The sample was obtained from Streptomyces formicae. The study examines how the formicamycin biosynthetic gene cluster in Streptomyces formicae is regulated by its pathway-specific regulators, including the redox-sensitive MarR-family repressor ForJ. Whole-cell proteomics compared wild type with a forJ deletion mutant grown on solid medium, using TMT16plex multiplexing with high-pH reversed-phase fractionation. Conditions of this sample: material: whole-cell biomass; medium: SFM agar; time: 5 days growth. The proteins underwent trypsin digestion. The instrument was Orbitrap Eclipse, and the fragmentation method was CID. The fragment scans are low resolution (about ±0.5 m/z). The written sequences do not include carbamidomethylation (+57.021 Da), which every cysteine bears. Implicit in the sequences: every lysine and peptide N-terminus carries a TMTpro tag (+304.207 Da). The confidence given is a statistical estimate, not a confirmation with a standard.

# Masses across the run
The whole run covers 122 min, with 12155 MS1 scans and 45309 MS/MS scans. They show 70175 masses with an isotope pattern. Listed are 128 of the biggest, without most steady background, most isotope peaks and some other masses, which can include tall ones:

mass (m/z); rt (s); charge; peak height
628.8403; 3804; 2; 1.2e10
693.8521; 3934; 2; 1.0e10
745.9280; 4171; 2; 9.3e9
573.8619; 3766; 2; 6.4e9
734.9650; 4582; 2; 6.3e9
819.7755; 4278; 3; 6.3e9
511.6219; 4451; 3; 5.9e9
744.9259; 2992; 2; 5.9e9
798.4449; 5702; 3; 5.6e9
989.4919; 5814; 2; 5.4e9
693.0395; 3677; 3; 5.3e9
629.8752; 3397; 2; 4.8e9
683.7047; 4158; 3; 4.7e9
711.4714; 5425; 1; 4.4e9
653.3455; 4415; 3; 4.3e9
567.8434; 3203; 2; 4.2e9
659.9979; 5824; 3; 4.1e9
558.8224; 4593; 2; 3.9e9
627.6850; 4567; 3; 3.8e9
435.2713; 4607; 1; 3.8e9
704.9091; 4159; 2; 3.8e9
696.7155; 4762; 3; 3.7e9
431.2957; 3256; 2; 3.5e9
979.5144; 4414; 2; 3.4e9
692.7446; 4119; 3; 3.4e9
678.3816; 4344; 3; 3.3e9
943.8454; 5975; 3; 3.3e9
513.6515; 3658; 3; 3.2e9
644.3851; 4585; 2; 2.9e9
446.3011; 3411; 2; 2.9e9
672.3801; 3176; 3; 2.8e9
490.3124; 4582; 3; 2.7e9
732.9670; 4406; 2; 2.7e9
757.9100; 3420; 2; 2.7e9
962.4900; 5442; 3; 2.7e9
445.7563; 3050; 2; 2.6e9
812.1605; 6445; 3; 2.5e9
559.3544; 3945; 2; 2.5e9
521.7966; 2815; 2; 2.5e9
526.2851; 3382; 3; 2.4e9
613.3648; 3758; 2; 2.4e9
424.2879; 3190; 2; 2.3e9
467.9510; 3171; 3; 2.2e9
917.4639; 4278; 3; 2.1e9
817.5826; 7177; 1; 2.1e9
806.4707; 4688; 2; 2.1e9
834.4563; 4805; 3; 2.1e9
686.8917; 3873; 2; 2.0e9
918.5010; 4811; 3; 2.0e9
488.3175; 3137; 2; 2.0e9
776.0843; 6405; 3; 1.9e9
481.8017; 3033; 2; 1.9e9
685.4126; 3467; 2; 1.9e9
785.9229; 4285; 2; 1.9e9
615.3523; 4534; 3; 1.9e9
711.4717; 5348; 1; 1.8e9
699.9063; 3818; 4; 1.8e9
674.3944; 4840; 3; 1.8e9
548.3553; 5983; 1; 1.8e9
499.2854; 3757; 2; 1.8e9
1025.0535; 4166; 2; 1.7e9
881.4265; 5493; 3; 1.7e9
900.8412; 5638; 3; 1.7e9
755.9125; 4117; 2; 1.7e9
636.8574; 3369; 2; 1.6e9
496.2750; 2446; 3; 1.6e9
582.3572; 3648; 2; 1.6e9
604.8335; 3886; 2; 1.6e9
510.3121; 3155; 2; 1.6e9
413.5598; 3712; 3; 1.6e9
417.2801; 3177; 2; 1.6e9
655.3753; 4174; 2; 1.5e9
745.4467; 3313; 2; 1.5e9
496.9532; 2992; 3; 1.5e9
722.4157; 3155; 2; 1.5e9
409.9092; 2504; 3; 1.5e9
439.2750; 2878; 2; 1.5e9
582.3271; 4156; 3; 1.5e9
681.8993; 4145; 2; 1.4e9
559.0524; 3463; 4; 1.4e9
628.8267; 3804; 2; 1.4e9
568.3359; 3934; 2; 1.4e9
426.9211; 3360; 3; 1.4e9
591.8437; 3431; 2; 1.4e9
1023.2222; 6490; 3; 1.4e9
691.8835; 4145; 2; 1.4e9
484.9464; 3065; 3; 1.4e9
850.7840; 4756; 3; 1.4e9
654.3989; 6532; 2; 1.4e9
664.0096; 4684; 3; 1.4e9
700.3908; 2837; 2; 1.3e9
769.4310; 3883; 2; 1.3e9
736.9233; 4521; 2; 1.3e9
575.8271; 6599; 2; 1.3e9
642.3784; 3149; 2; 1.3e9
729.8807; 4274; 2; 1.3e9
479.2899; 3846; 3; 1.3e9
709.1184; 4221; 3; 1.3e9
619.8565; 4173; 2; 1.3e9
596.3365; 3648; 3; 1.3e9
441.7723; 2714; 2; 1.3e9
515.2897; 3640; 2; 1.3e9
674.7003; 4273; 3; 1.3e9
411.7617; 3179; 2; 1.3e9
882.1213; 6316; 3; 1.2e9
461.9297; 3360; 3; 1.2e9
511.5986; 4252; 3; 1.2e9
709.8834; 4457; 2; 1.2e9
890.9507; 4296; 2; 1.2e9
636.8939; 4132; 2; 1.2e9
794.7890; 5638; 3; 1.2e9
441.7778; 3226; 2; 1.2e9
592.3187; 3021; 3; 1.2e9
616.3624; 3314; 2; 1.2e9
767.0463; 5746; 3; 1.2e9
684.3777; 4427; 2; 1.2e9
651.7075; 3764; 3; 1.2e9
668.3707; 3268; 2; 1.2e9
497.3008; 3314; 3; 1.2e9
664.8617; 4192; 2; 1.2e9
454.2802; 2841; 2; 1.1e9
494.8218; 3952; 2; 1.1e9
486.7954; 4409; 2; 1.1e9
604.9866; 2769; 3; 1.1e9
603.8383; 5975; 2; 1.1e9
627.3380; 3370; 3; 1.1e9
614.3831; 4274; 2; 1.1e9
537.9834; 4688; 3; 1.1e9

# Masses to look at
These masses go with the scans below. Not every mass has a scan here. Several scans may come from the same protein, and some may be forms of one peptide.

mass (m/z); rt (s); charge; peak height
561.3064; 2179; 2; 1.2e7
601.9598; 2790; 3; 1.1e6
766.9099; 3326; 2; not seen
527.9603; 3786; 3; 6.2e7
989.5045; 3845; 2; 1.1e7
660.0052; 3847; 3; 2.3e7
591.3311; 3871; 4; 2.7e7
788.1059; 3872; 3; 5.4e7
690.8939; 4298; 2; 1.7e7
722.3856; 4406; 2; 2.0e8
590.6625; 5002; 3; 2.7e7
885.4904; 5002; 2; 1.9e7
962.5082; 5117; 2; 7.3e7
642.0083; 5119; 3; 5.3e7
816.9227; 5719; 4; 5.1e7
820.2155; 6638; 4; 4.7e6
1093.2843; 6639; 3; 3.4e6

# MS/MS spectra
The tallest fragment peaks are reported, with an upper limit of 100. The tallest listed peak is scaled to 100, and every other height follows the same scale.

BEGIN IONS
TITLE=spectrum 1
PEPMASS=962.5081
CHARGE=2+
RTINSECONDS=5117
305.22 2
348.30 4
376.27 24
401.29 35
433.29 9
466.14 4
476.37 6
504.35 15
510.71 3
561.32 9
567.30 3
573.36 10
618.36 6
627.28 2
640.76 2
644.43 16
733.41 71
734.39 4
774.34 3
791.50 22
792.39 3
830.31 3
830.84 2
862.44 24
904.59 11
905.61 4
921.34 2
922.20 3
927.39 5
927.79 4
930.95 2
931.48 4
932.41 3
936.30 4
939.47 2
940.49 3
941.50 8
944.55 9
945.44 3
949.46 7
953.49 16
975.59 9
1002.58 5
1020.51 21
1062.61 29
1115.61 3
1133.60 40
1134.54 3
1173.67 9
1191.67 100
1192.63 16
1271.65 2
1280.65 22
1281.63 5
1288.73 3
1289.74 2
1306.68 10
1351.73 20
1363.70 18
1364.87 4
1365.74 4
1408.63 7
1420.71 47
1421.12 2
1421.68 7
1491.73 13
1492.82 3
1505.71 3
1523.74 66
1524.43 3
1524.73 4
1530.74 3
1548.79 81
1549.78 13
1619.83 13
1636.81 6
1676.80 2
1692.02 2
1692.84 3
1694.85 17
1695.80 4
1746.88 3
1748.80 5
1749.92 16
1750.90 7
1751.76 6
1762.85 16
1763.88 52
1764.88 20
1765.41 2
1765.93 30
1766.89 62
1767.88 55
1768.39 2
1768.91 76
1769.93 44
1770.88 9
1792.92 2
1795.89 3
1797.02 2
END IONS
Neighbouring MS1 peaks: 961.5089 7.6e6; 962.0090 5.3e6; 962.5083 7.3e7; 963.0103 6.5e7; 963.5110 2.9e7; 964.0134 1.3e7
Proposed sequence: AGAGGDESALFAGDLLR, probability 0.99
Fragment matches:
y11: 1191.67
y16: 1548.79
b6: 733.41
b14: 1523.74
y14: 1420.71
b10: 1133.60
y3: 401.29
y10: 1062.61
b1: 376.27
b7: 862.44
y7: 791.50
b11: 1280.65
b9: 1020.51
b12: 1351.73
y13: 1363.70
y6: 644.43
prec-H2O++: 953.49
b16: 1749.92
y11 M+1: 1192.63
b3: 504.35
y16 M+1: 1549.78
y15: 1491.73
b15-NH3: 1619.83
y8: 904.59
y12: 1306.68
y5: 573.36
b2: 433.29
b4: 561.32
y9: 975.59
y11-H2O: 1173.67
b8: 949.46
b13: 1408.63
b16 M+1: 1750.90
a3: 476.37
b15: 1636.81
b5: 618.36
b9-H2O: 1002.58
b11 M+1: 1281.63
b8-H2O: 931.48
a1: 348.30
y13 M+1: 1364.87
y8 M+1: 905.61
b6 M+1: 734.39
y7-NH3: 774.34
b10 M+1: 1134.54
y16-H2O: 1530.74
y7 M+1: 792.39
b14-H2O: 1505.71
y12-H2O: 1288.73
b10-H2O: 1115.61
y15 M+1: 1492.82
y6-NH3: 627.28

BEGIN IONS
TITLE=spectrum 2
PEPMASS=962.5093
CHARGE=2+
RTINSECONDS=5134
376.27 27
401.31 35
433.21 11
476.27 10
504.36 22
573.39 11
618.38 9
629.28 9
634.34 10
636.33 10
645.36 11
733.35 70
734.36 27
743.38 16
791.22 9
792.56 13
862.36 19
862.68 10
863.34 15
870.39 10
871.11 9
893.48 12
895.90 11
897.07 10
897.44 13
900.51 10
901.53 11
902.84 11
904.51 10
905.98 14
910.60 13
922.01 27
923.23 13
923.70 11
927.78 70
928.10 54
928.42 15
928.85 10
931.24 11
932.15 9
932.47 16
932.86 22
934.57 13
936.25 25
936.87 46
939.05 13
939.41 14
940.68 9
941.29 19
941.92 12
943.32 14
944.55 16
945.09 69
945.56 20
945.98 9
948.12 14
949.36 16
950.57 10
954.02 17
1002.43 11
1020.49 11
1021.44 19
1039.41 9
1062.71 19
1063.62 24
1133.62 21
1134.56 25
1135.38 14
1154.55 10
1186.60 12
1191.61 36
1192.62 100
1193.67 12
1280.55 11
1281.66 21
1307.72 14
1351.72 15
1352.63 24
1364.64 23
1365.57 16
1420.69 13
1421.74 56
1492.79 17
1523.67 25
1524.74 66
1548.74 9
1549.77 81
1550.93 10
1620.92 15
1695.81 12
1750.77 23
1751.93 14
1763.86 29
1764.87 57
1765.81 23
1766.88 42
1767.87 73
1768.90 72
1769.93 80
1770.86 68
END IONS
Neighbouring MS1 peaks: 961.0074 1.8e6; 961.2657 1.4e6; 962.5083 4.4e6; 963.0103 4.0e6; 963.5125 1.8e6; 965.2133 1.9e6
Same precursor as scan 1 and at about the same time. Recurring here: scan 1's b14, y3, y5, y8, y10, y11, y14 and y16.
Proposed sequence: AGAGGDESALFAGDLLR, probability 0.90
Fragment matches:
b6: 733.35
y11: 1191.61
y3: 401.31
b1: 376.27
b6 M+1: 734.36
b14: 1523.67
b3: 504.36
b10: 1133.62
b7: 862.36
y10: 1062.71
b8: 949.36
b12: 1351.72
y14: 1420.69
b11: 1280.55
b2: 433.21
b9-H2O: 1002.43
y5: 573.39
b9: 1020.49
y8: 904.51
a3: 476.27
y16: 1548.74
b5: 618.38

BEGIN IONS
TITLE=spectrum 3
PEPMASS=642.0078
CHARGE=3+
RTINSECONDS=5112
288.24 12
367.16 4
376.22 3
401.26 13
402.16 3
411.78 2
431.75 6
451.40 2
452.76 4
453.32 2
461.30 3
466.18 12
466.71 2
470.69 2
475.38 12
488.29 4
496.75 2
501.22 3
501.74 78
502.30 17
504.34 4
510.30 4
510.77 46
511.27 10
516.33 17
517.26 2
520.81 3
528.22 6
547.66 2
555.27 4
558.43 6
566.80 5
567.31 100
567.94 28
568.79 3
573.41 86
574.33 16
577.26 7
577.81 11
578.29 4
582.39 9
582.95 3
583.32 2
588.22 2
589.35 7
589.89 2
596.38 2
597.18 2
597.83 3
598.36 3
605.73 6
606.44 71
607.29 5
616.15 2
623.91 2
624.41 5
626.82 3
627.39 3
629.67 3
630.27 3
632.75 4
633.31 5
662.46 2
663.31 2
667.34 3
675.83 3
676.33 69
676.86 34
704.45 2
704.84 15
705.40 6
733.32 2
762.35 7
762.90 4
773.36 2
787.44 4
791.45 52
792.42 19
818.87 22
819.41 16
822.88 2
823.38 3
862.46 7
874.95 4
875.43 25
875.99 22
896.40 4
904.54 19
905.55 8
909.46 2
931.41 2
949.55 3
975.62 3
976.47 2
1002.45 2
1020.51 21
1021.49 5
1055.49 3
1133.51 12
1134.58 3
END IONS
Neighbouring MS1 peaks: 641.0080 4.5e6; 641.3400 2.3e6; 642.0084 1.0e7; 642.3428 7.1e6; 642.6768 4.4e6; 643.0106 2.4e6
Same neutral mass as scan 1, in a different charge state and at about the same time. Shared peaks include scan 1's b8, b9, b10, y3, y5, y7, y8 and y9.
Proposed sequence: AGAGGDESALFAGDLLR, probability 0.99
Fragment matches:
b10++: 567.31
y5: 573.41
b9-H2O++: 501.74
b12++: 676.33
y7: 791.45
b9++: 510.77
b16++: 875.43
b15++: 818.87
b9: 1020.51
y7 M+1: 792.42
y8: 904.54
y4: 516.33
y5 M+1: 574.33
b13++: 704.84
y3: 401.26
b8++: 475.38
b8-H2O++: 466.18
y2: 288.24
b10: 1133.51
y8 M+1: 905.55
b7: 862.46
b9 M+1: 1021.49
y8++: 452.76
y9++: 488.29
b3: 504.34
y3 M+1: 402.16
b8: 949.55
y6-NH3: 627.39
b1: 376.22
b10 M+1: 1134.58
y9: 975.62
y11++: 596.38
y4 M+1: 517.26
b6: 733.32

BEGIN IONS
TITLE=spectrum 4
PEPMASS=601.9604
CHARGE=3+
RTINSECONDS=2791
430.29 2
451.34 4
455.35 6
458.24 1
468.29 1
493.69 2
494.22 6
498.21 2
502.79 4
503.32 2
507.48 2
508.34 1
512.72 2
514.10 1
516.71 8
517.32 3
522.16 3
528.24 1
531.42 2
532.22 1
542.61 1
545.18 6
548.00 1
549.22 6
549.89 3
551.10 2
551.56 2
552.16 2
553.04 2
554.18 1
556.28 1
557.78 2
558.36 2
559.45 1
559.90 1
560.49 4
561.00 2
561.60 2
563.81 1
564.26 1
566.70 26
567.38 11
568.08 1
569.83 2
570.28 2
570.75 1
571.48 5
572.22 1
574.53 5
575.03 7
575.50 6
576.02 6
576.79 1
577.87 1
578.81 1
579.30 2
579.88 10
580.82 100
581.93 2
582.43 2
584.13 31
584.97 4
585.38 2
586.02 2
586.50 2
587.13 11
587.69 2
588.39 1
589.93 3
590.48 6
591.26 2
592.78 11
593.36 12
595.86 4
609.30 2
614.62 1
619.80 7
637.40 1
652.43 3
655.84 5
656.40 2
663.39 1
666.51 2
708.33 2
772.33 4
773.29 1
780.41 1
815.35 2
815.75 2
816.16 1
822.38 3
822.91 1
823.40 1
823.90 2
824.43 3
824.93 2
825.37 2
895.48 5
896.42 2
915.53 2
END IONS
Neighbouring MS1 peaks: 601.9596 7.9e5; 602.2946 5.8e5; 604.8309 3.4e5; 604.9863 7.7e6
Proposed sequence: YIAQDHYDTAM[Oxidation]R, probability 0.90
Fragment matches:
y4: 494.22
b5: 895.48
y6: 772.33
b3: 652.43
y5: 609.30
b5 M+1: 896.42
y6 M+1: 773.29

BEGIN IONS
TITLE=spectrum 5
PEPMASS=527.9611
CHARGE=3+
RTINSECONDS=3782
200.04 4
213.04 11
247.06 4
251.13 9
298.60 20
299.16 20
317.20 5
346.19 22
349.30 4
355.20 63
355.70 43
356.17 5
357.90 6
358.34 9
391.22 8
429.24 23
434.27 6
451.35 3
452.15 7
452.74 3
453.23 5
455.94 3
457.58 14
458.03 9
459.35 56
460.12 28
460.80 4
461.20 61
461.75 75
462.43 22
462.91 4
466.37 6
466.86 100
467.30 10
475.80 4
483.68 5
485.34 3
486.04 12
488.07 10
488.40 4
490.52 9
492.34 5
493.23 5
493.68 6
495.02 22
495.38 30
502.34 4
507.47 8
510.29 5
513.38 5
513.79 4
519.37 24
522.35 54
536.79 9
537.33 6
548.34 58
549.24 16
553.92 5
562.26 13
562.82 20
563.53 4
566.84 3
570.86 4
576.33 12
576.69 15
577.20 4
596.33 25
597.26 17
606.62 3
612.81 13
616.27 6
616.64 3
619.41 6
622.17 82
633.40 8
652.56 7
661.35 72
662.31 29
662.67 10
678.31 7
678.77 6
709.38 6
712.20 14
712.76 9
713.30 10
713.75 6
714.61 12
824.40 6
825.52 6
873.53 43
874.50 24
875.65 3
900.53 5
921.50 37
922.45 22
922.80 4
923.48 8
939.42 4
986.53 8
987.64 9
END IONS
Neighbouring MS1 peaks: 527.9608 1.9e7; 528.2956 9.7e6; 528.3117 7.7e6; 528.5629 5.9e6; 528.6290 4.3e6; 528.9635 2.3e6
Proposed sequence: ENIPDLHLNGR, probability 0.99
Fragment matches:
b3: 661.35
y6++: 355.20
y8++: 461.20
b2: 548.34
y4: 459.35
prec-H2O+++: 522.35
b5: 873.53
y8: 921.50
b3 M+1: 662.31
y5: 596.33
b5 M+1: 874.50
y3: 346.19
y8 M+1: 922.45
y5++: 298.60
b2 M+1: 549.24
b7++: 562.26
a3: 633.40
b6: 986.53
y6: 709.38
y7: 824.40
b1: 434.27

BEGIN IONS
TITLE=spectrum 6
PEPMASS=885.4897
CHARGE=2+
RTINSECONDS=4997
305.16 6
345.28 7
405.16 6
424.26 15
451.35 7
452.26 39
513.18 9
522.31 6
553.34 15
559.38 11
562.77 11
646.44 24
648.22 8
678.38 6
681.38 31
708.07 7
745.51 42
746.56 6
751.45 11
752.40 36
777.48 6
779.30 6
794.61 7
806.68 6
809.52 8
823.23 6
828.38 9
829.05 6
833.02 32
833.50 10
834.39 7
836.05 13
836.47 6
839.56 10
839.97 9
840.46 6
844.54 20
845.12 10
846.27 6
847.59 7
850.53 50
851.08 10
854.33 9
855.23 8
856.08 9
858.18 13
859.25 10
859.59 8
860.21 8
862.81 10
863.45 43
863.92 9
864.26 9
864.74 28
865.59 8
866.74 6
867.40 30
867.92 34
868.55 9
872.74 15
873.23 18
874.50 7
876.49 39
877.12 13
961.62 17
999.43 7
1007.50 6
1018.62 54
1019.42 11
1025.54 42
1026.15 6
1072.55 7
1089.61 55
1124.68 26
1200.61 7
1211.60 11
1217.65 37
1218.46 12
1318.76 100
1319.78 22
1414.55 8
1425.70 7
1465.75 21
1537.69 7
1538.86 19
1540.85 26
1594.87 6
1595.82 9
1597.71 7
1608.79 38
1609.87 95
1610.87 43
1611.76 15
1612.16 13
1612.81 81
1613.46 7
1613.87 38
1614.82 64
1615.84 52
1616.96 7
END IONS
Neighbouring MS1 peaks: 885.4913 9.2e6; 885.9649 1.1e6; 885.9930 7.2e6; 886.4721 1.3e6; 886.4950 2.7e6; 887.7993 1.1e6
Proposed sequence: FTQAGSEVSTLLGR, probability 0.99
Fragment matches:
y13: 1318.76
y11: 1089.61
y10: 1018.62
b7: 1025.54
y7: 745.51
b1: 452.26
prec-H2O++: 876.49
y12: 1217.65
b4: 752.40
b3: 681.38
b8: 1124.68
y6: 646.44
y13 M+1: 1319.78
b12: 1538.86
y9: 961.62
a1: 424.26
b2: 553.34
y12 M+1: 1218.46
y5: 559.38
b9: 1211.60
y10 M+1: 1019.42
b13: 1595.82
b5: 809.52
y11-NH3: 1072.55
b11: 1425.70
y3: 345.28
y12-NH3: 1200.61
y8: 874.50
b7-H2O: 1007.50
y7 M+1: 746.56

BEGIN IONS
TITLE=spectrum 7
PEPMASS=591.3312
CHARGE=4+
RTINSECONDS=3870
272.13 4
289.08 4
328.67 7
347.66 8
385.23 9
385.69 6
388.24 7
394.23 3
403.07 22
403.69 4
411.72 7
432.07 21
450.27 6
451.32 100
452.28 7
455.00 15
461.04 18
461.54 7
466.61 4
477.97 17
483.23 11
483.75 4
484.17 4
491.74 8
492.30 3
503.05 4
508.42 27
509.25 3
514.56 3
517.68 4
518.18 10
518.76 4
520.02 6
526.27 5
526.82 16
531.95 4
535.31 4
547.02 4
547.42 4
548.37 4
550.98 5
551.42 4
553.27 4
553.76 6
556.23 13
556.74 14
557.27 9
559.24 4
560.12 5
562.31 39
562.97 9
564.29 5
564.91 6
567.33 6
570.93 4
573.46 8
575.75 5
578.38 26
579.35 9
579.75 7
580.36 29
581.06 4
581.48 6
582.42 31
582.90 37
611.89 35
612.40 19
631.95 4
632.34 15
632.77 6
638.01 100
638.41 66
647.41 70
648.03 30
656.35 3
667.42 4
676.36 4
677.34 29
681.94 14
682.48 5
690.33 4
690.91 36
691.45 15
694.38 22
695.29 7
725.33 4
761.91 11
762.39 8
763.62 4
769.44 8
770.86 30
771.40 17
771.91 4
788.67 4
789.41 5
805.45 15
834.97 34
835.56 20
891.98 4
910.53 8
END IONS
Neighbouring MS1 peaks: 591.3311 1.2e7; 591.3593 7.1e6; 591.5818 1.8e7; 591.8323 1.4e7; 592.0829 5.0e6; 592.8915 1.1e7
Proposed sequence: ITHLPTGVVASCQNEK, probability 0.99
Fragment matches:
y1: 451.32
b10++: 647.41
b3-H2O or b10-H2O++: 638.41
b8++: 562.31
b11++: 690.91
b9++: 611.89
b13++: 834.97
b12++: 770.86
y2: 580.36
y3-NH3: 677.34
y3: 694.38
y4-NH3: 805.45
b11-H2O++: 681.94
b12-H2O++: 761.91
b4++: 385.23
b4: 769.44
y5++: 491.74
y3 M+1: 695.29
y1 M+1: 452.28
b3: 656.35

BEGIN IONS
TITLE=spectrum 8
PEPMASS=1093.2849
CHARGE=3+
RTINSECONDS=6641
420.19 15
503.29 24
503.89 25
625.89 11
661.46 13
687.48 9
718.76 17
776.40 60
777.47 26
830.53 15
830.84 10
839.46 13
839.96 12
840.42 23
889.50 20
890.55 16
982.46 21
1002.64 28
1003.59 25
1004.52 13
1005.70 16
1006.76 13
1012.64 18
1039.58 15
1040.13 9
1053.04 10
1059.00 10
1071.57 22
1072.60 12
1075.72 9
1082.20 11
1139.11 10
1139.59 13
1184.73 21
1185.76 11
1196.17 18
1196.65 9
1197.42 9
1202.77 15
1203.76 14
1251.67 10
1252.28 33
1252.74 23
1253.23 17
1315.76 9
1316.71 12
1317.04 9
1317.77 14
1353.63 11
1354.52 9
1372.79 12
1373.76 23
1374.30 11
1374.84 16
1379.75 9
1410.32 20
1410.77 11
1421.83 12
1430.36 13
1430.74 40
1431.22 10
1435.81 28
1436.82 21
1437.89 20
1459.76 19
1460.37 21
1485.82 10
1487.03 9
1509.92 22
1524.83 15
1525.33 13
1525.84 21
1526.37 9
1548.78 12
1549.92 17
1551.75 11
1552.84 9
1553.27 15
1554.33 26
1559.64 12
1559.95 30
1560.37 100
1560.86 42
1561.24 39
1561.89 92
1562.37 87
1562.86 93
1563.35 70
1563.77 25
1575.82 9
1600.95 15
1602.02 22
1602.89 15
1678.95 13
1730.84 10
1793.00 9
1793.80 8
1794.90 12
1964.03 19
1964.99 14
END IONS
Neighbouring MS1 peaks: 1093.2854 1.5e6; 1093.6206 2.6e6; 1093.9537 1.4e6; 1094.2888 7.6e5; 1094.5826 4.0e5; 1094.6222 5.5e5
Proposed sequence: DLQDIISILGIDELGEEDKLVVSR, probability 0.99
Fragment matches:
b4: 776.40
b6: 1002.64
y10: 1435.81
b4 M+1: 777.47
y22++: 1373.76
b7-H2O: 1071.57
y10 M+1: 1436.82
y15++: 982.46
b8-H2O: 1184.73
b5: 889.50
y6: 1005.70
b12: 1600.95
b1: 420.19
b8: 1202.77
b8 M+1: 1203.76
b3: 661.46
y12++: 839.46
b10: 1372.79
y11: 1548.78
b7-H2O M+1: 1072.60
b19++: 1353.63
b8-H2O M+1: 1185.76
y20++: 1251.67
y18++: 1139.11
b11: 1485.82
b9: 1315.76
y13: 1793.00
y13 M+1: 1793.80

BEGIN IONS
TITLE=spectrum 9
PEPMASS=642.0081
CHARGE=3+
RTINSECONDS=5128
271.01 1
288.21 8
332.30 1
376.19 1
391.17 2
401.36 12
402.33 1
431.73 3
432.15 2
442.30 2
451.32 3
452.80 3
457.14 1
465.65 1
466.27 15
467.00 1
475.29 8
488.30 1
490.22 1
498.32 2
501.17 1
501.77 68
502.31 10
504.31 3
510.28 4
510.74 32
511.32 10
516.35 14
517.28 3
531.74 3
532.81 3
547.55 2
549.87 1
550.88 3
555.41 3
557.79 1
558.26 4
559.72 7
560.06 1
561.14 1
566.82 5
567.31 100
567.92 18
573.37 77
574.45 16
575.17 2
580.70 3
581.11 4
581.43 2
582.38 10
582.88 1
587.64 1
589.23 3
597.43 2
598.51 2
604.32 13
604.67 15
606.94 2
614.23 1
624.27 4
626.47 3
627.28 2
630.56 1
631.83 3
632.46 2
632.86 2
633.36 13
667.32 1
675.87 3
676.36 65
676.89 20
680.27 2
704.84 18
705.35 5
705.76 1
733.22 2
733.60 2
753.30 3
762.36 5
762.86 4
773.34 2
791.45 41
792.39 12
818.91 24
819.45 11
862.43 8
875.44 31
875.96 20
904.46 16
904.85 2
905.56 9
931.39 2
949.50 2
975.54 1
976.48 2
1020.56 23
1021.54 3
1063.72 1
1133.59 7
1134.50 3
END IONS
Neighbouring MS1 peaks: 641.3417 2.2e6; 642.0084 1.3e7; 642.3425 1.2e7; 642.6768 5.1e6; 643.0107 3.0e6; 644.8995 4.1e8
Same neutral mass as scan 1, in a different charge state and at about the same time. Shared peaks include scan 1's b7, b8, b9, b10, y3, y5, y7 and y8.
Proposed sequence: AGAGGDESALFAGDLLR, probability 0.99
Fragment matches:
b10++: 567.31
y5: 573.37
b9-H2O++: 501.77
b12++: 676.36
y7: 791.45
b9++: 510.74
b16++: 875.44
b15++: 818.91
b9: 1020.56
b13++: 704.84
y8: 904.46
y5 M+1: 574.45
b8-H2O++: 466.27
y4: 516.35
y7 M+1: 792.39
y3: 401.36
b8++: 475.29
y2: 288.21
b7: 862.43
b10: 1133.59
b14++: 762.36
b9 M+1: 1021.54
y6-H2O: 626.47
y8++: 452.80
y5-H2O: 555.41
b3: 504.31
y4 M+1: 517.28
b10 M+1: 1134.50
y10++: 531.74
b8: 949.50
y6-H2O M+1: 627.28
y3 M+1: 402.33

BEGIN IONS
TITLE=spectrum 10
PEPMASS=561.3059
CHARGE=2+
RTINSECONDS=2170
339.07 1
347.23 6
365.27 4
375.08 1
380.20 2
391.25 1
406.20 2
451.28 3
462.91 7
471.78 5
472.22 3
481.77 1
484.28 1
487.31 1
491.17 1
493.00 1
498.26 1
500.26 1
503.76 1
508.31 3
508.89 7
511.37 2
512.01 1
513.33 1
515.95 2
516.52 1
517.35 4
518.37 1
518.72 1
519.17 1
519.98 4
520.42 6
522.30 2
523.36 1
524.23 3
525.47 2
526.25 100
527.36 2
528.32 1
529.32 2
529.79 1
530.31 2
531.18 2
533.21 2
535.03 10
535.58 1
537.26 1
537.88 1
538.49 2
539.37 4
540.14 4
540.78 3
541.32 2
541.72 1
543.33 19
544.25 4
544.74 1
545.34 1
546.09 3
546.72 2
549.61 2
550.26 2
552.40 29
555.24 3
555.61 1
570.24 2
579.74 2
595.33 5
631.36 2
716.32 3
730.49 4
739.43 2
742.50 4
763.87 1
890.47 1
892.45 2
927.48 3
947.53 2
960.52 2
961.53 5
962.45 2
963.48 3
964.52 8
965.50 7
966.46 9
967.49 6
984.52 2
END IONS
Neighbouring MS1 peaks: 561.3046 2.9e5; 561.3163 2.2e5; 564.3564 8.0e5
Proposed sequence: TGPAVCGR, probability 0.75
Fragment matches:
prec-H2O++: 552.40
b3-NH3: 543.33
b5: 730.49
y7: 716.32

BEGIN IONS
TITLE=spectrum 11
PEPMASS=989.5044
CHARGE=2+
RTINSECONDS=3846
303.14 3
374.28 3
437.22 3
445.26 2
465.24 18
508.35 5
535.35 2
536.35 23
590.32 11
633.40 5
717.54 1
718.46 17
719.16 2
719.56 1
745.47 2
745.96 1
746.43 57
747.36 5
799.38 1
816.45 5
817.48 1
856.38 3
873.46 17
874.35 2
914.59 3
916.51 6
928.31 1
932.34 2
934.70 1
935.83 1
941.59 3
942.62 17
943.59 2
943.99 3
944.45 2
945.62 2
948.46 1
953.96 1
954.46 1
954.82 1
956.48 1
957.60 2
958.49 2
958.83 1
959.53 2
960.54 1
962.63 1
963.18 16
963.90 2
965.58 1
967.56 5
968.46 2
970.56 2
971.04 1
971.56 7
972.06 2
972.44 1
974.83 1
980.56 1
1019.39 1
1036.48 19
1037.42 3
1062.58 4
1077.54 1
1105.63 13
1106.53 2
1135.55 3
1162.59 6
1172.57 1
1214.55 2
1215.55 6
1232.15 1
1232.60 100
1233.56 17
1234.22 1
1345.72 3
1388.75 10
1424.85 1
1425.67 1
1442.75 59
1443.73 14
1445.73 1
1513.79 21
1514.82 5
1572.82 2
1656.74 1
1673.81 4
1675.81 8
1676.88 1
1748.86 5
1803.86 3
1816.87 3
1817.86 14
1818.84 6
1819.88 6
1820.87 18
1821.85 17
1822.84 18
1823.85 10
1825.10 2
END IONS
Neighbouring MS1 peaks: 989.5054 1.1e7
Proposed sequence: CAPIPVYGPEGTEQR, probability 0.99
Fragment matches:
y11: 1232.60
y13: 1442.75
b4: 746.43
b2: 536.35
y14: 1513.79
y9: 1036.48
b1: 465.24
y11 M+1: 1233.56
b6: 942.62
a4: 718.46
y8: 873.46
y13 M+1: 1443.73
b7: 1105.63
y5: 590.32
b10: 1388.75
b13: 1675.81
y11-NH3: 1215.55
b8: 1162.59
y7: 816.45
y14 M+1: 1514.82
a2: 508.35
b3: 633.40
b4 M+1: 747.36
y10: 1135.55
a6: 914.59
b14: 1803.86
y2: 303.14
y12: 1345.72
y8-NH3: 856.38
y9 M+1: 1037.42
b7 M+1: 1106.53
y8 M+1: 874.35
b6 M+1: 943.59
b11: 1445.73
b13 M+1: 1676.88
y7 M+1: 817.48

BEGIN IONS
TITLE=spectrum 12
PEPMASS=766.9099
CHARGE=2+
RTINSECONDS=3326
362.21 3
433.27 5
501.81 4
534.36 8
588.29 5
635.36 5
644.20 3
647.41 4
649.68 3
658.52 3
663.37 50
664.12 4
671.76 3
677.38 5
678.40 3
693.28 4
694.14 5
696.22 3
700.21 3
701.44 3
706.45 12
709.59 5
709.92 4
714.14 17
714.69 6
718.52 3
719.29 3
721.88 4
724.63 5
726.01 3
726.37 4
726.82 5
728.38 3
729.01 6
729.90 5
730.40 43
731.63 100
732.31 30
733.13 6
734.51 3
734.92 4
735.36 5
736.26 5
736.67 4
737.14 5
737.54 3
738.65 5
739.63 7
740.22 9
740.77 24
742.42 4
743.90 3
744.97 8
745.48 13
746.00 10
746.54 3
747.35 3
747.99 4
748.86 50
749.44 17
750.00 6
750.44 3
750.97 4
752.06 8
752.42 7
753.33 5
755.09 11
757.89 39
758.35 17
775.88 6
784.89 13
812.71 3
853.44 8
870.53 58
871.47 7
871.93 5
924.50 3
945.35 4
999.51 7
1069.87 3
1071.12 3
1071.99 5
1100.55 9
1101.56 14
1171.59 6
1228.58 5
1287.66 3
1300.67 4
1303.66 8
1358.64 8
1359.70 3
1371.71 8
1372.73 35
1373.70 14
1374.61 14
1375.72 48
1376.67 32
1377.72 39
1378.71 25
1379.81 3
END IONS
Proposed sequence: GATEPGQGVWAR, probability 0.99
Fragment matches:
y8: 870.53
b4: 663.37
prec-H2O++: 757.89
b9: 1101.56
y10: 1100.55
b3: 534.36
b11: 1358.64
y8-NH3: 853.44
y9: 999.51
y8 M+1: 871.47
y11: 1171.59
b2: 433.27
y5: 588.29
a4: 635.36
b5-H2O: 742.42
b10: 1287.66
b1: 362.21
b11 M+1: 1359.70

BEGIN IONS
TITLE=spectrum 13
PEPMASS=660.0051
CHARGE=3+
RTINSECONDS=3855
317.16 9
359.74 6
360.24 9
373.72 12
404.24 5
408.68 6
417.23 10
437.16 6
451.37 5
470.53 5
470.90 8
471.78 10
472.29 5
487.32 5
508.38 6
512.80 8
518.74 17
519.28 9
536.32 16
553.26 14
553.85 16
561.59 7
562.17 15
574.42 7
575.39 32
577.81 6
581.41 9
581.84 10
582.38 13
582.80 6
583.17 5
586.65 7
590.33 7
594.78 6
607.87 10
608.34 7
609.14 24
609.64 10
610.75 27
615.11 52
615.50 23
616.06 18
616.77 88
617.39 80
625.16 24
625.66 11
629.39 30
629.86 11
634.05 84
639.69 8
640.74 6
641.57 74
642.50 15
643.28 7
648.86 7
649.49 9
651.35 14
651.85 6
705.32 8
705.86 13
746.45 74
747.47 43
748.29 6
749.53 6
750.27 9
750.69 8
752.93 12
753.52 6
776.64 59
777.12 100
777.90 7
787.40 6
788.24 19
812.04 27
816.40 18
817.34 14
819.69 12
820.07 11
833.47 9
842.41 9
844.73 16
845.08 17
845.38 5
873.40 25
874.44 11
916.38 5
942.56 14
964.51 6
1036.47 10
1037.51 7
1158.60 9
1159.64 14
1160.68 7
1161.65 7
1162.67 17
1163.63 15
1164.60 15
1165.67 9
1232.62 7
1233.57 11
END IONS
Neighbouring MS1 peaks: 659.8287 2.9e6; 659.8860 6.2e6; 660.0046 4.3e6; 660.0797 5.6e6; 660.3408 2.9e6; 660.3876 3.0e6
The same neutral mass as scan 11, in a different charge state and at about the same time. Shared peaks include that scan's b4, b6, b8, y5, y7, y8, y9 and y11.
Proposed sequence: CAPIPVYGPEGTEQR, probability 0.99
Fragment matches:
y11++: 616.77
b4: 746.45
b4 M+1: 747.47
y8: 873.40
y7: 816.40
y9++: 518.74
b8: 1162.67
b2: 536.32
b8 M+1: 1163.63
b6: 942.56
b7++: 553.26
y8 M+1: 874.44
b8++: 581.84
y9: 1036.47
y6++: 360.24
y5: 590.33
y9 M+1: 1037.51
y11: 1232.62
a2: 508.38
y7++: 408.68

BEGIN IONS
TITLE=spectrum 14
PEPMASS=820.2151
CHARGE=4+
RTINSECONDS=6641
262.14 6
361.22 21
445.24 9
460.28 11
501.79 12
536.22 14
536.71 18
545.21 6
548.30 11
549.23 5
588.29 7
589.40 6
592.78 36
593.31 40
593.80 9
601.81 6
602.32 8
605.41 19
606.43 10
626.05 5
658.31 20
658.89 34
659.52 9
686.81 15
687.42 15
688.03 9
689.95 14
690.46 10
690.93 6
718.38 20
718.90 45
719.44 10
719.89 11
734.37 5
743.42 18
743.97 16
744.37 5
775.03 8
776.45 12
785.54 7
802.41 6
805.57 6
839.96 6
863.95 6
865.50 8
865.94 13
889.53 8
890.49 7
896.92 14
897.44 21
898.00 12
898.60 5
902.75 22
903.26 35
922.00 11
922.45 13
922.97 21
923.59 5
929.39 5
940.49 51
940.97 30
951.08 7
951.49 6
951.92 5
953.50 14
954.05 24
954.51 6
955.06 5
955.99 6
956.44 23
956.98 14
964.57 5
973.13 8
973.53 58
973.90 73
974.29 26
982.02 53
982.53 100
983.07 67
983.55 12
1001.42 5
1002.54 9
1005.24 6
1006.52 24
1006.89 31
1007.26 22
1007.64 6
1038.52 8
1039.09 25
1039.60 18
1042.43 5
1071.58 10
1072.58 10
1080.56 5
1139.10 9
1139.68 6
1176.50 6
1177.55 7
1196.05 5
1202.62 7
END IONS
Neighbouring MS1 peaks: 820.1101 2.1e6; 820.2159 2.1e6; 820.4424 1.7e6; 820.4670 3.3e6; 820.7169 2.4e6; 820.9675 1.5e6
Same neutral mass as scan 8, in a different charge state and at about the same time. The peaks in common include that scan's b4, b5, b6, b8, y15++ and y18++.
Proposed sequence: DLQDIISILGIDELGEEDKLVVSR, probability 0.90
Fragment matches:
y15++: 982.53
y13++: 897.44
y3: 361.22
y10++: 718.38
y14++: 953.50
y9++: 689.95
b13++: 865.94
b4: 776.45
y4: 460.28
b14++: 922.00
b7-H2O: 1071.58
b6: 1002.54
y18++: 1139.10
y16++: 1038.52
y11++: 775.03
b5: 889.53
b8: 1202.62
y2: 262.14

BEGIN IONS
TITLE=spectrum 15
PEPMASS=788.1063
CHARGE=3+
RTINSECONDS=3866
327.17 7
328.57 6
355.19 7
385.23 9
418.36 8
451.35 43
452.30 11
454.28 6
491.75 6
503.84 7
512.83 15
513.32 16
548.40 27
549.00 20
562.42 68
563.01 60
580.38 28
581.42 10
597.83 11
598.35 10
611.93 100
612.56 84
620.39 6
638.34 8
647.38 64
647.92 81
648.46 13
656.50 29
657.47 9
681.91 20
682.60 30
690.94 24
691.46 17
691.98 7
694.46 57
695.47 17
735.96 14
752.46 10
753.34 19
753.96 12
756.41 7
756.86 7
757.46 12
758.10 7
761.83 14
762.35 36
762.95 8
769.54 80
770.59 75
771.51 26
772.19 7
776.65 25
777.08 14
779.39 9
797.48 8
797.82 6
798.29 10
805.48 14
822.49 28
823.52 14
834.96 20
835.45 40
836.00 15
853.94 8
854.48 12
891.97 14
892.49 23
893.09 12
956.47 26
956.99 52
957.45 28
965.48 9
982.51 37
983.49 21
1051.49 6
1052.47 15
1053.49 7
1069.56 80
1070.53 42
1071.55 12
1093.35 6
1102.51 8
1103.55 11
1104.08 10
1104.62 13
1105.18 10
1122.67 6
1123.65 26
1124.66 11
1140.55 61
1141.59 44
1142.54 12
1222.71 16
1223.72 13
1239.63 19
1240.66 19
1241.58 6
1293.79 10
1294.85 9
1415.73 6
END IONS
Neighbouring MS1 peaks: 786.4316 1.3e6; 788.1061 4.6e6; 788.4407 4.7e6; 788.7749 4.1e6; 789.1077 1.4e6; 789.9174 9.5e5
The same neutral mass as scan 7, at another charge and at about the same time. Shared peaks include scan 7's b9++, b10++, b11++, b13++, y1, y2, y3 and y5++.
Proposed sequence: ITHLPTGVVASCQNEK, probability 0.99
Fragment matches:
b9++: 611.93
b4: 769.54
y6: 1069.56
b8++: 562.42
b10++: 647.38
y7: 1140.55
y3: 694.46
b15++: 956.99
y7 M+1: 1141.59
y1: 451.35
y6 M+1: 1070.53
b13++: 835.45
y5: 982.51
b3: 656.50
y2: 580.38
y4: 822.49
b8 or y7-NH3: 1123.65
b11++: 690.94
y5 M+1: 983.49
b11-H2O++: 681.91
y8: 1239.63
y3 M+1: 695.47
b9: 1222.71
b7++: 512.83
y4 M+1: 823.52
y4-NH3: 805.48
b14++: 891.97
b9 M+1: 1223.72
y1 M+1: 452.30
b10: 1293.79
y2 M+1: 581.42
b10 M+1: 1294.85
b3 M+1: 657.47
b4++: 385.23
y5-NH3: 965.48
y12++: 797.48
y13++: 853.94
b1: 418.36
y8++: 620.39
y7-H2O: 1122.67
y6-H2O: 1051.49
y5++: 491.75

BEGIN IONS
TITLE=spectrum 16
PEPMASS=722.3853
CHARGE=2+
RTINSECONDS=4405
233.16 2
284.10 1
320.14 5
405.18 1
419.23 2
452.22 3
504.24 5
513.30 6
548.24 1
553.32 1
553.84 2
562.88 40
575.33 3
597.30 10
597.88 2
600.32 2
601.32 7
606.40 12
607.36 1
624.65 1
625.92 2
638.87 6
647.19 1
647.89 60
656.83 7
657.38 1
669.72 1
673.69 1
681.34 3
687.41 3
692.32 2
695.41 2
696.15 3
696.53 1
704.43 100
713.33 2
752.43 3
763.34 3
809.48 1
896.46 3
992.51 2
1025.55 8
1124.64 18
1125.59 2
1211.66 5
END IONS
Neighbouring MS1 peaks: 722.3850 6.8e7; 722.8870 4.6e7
Relative to scan 6, this peptide measures about 326.21 Da lighter. The peaks in common include that scan's b1, b2, b3, b4, b7, b8 and b9. Shifted by that mass: that scan's y5 to 233.16 (y2 here), y6 to 320.14 (y3 here), y7 to 419.23 (y4 here), y11 to 763.34 (y8 here).
Proposed sequence: FTQAGSEVSTL, probability 0.90
Fragment matches:
b8: 1124.64
b7: 1025.55
b9: 1211.66
y3: 320.14
b3: 681.34
b6: 896.46
b4: 752.43
b1: 452.22
y8: 763.34
b8 M+1: 1125.59
y4: 419.23
y2: 233.16
b2: 553.32

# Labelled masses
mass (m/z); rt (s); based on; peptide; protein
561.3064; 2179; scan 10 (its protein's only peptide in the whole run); TGPAVCGR (uncertain); pgeF, if the peptide is right (rests on one peptide)
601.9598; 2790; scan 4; YIAQDHYDTAM[Oxidation]R; atpD
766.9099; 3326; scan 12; GATEPGQGVWAR; prfA
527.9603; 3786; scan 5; ENIPDLHLNGR; Metal-dependent hydrolases of the beta-lactamase superfamily III (A0A291Q9F6)
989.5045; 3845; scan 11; CAPIPVYGPEGTEQR; Metal-dependent hydrolases of the beta-lactamase superfamily III (A0A291Q9F6)
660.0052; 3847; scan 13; CAPIPVYGPEGTEQR; Metal-dependent hydrolases of the beta-lactamase superfamily III (A0A291Q9F6)
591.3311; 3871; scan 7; ITHLPTGVVASCQNEK; prfA
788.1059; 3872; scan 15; ITHLPTGVVASCQNEK; prfA
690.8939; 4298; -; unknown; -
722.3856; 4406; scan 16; FTQAGSEVSTL; atpD
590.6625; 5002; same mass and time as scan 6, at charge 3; FTQAGSEVSTLLGR; atpD
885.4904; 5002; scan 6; FTQAGSEVSTLLGR; atpD
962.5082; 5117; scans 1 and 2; AGAGGDESALFAGDLLR; prfA
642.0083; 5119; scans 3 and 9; AGAGGDESALFAGDLLR; prfA
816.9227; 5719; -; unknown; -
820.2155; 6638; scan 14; DLQDIISILGIDELGEEDKLVVSR; atpD
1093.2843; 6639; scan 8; DLQDIISILGIDELGEEDKLVVSR; atpD

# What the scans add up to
- Scans 1, 2, 3, 7, 9, 12 and 15: 3 peptides of Peptide chain release factor 1 (prfA, A0A291QG51). These scans cover residues 110-126, 166-177 and 248-263 of its 358 residues.
- Scans 4, 6, 8, 14 and 16: 4 peptides of ATP synthase subunit beta (atpD, A0A291QFM2). These scans cover residues 265-278, 366-377 and 387-410 of its 480 residues.
- Scans 5, 11 and 13: 2 peptides of Metal-dependent hydrolases of the beta-lactamase superfamily III (KY5_3046c, A0A291Q9F6). These scans cover residues 84-98 and 189-199 of its 250 residues.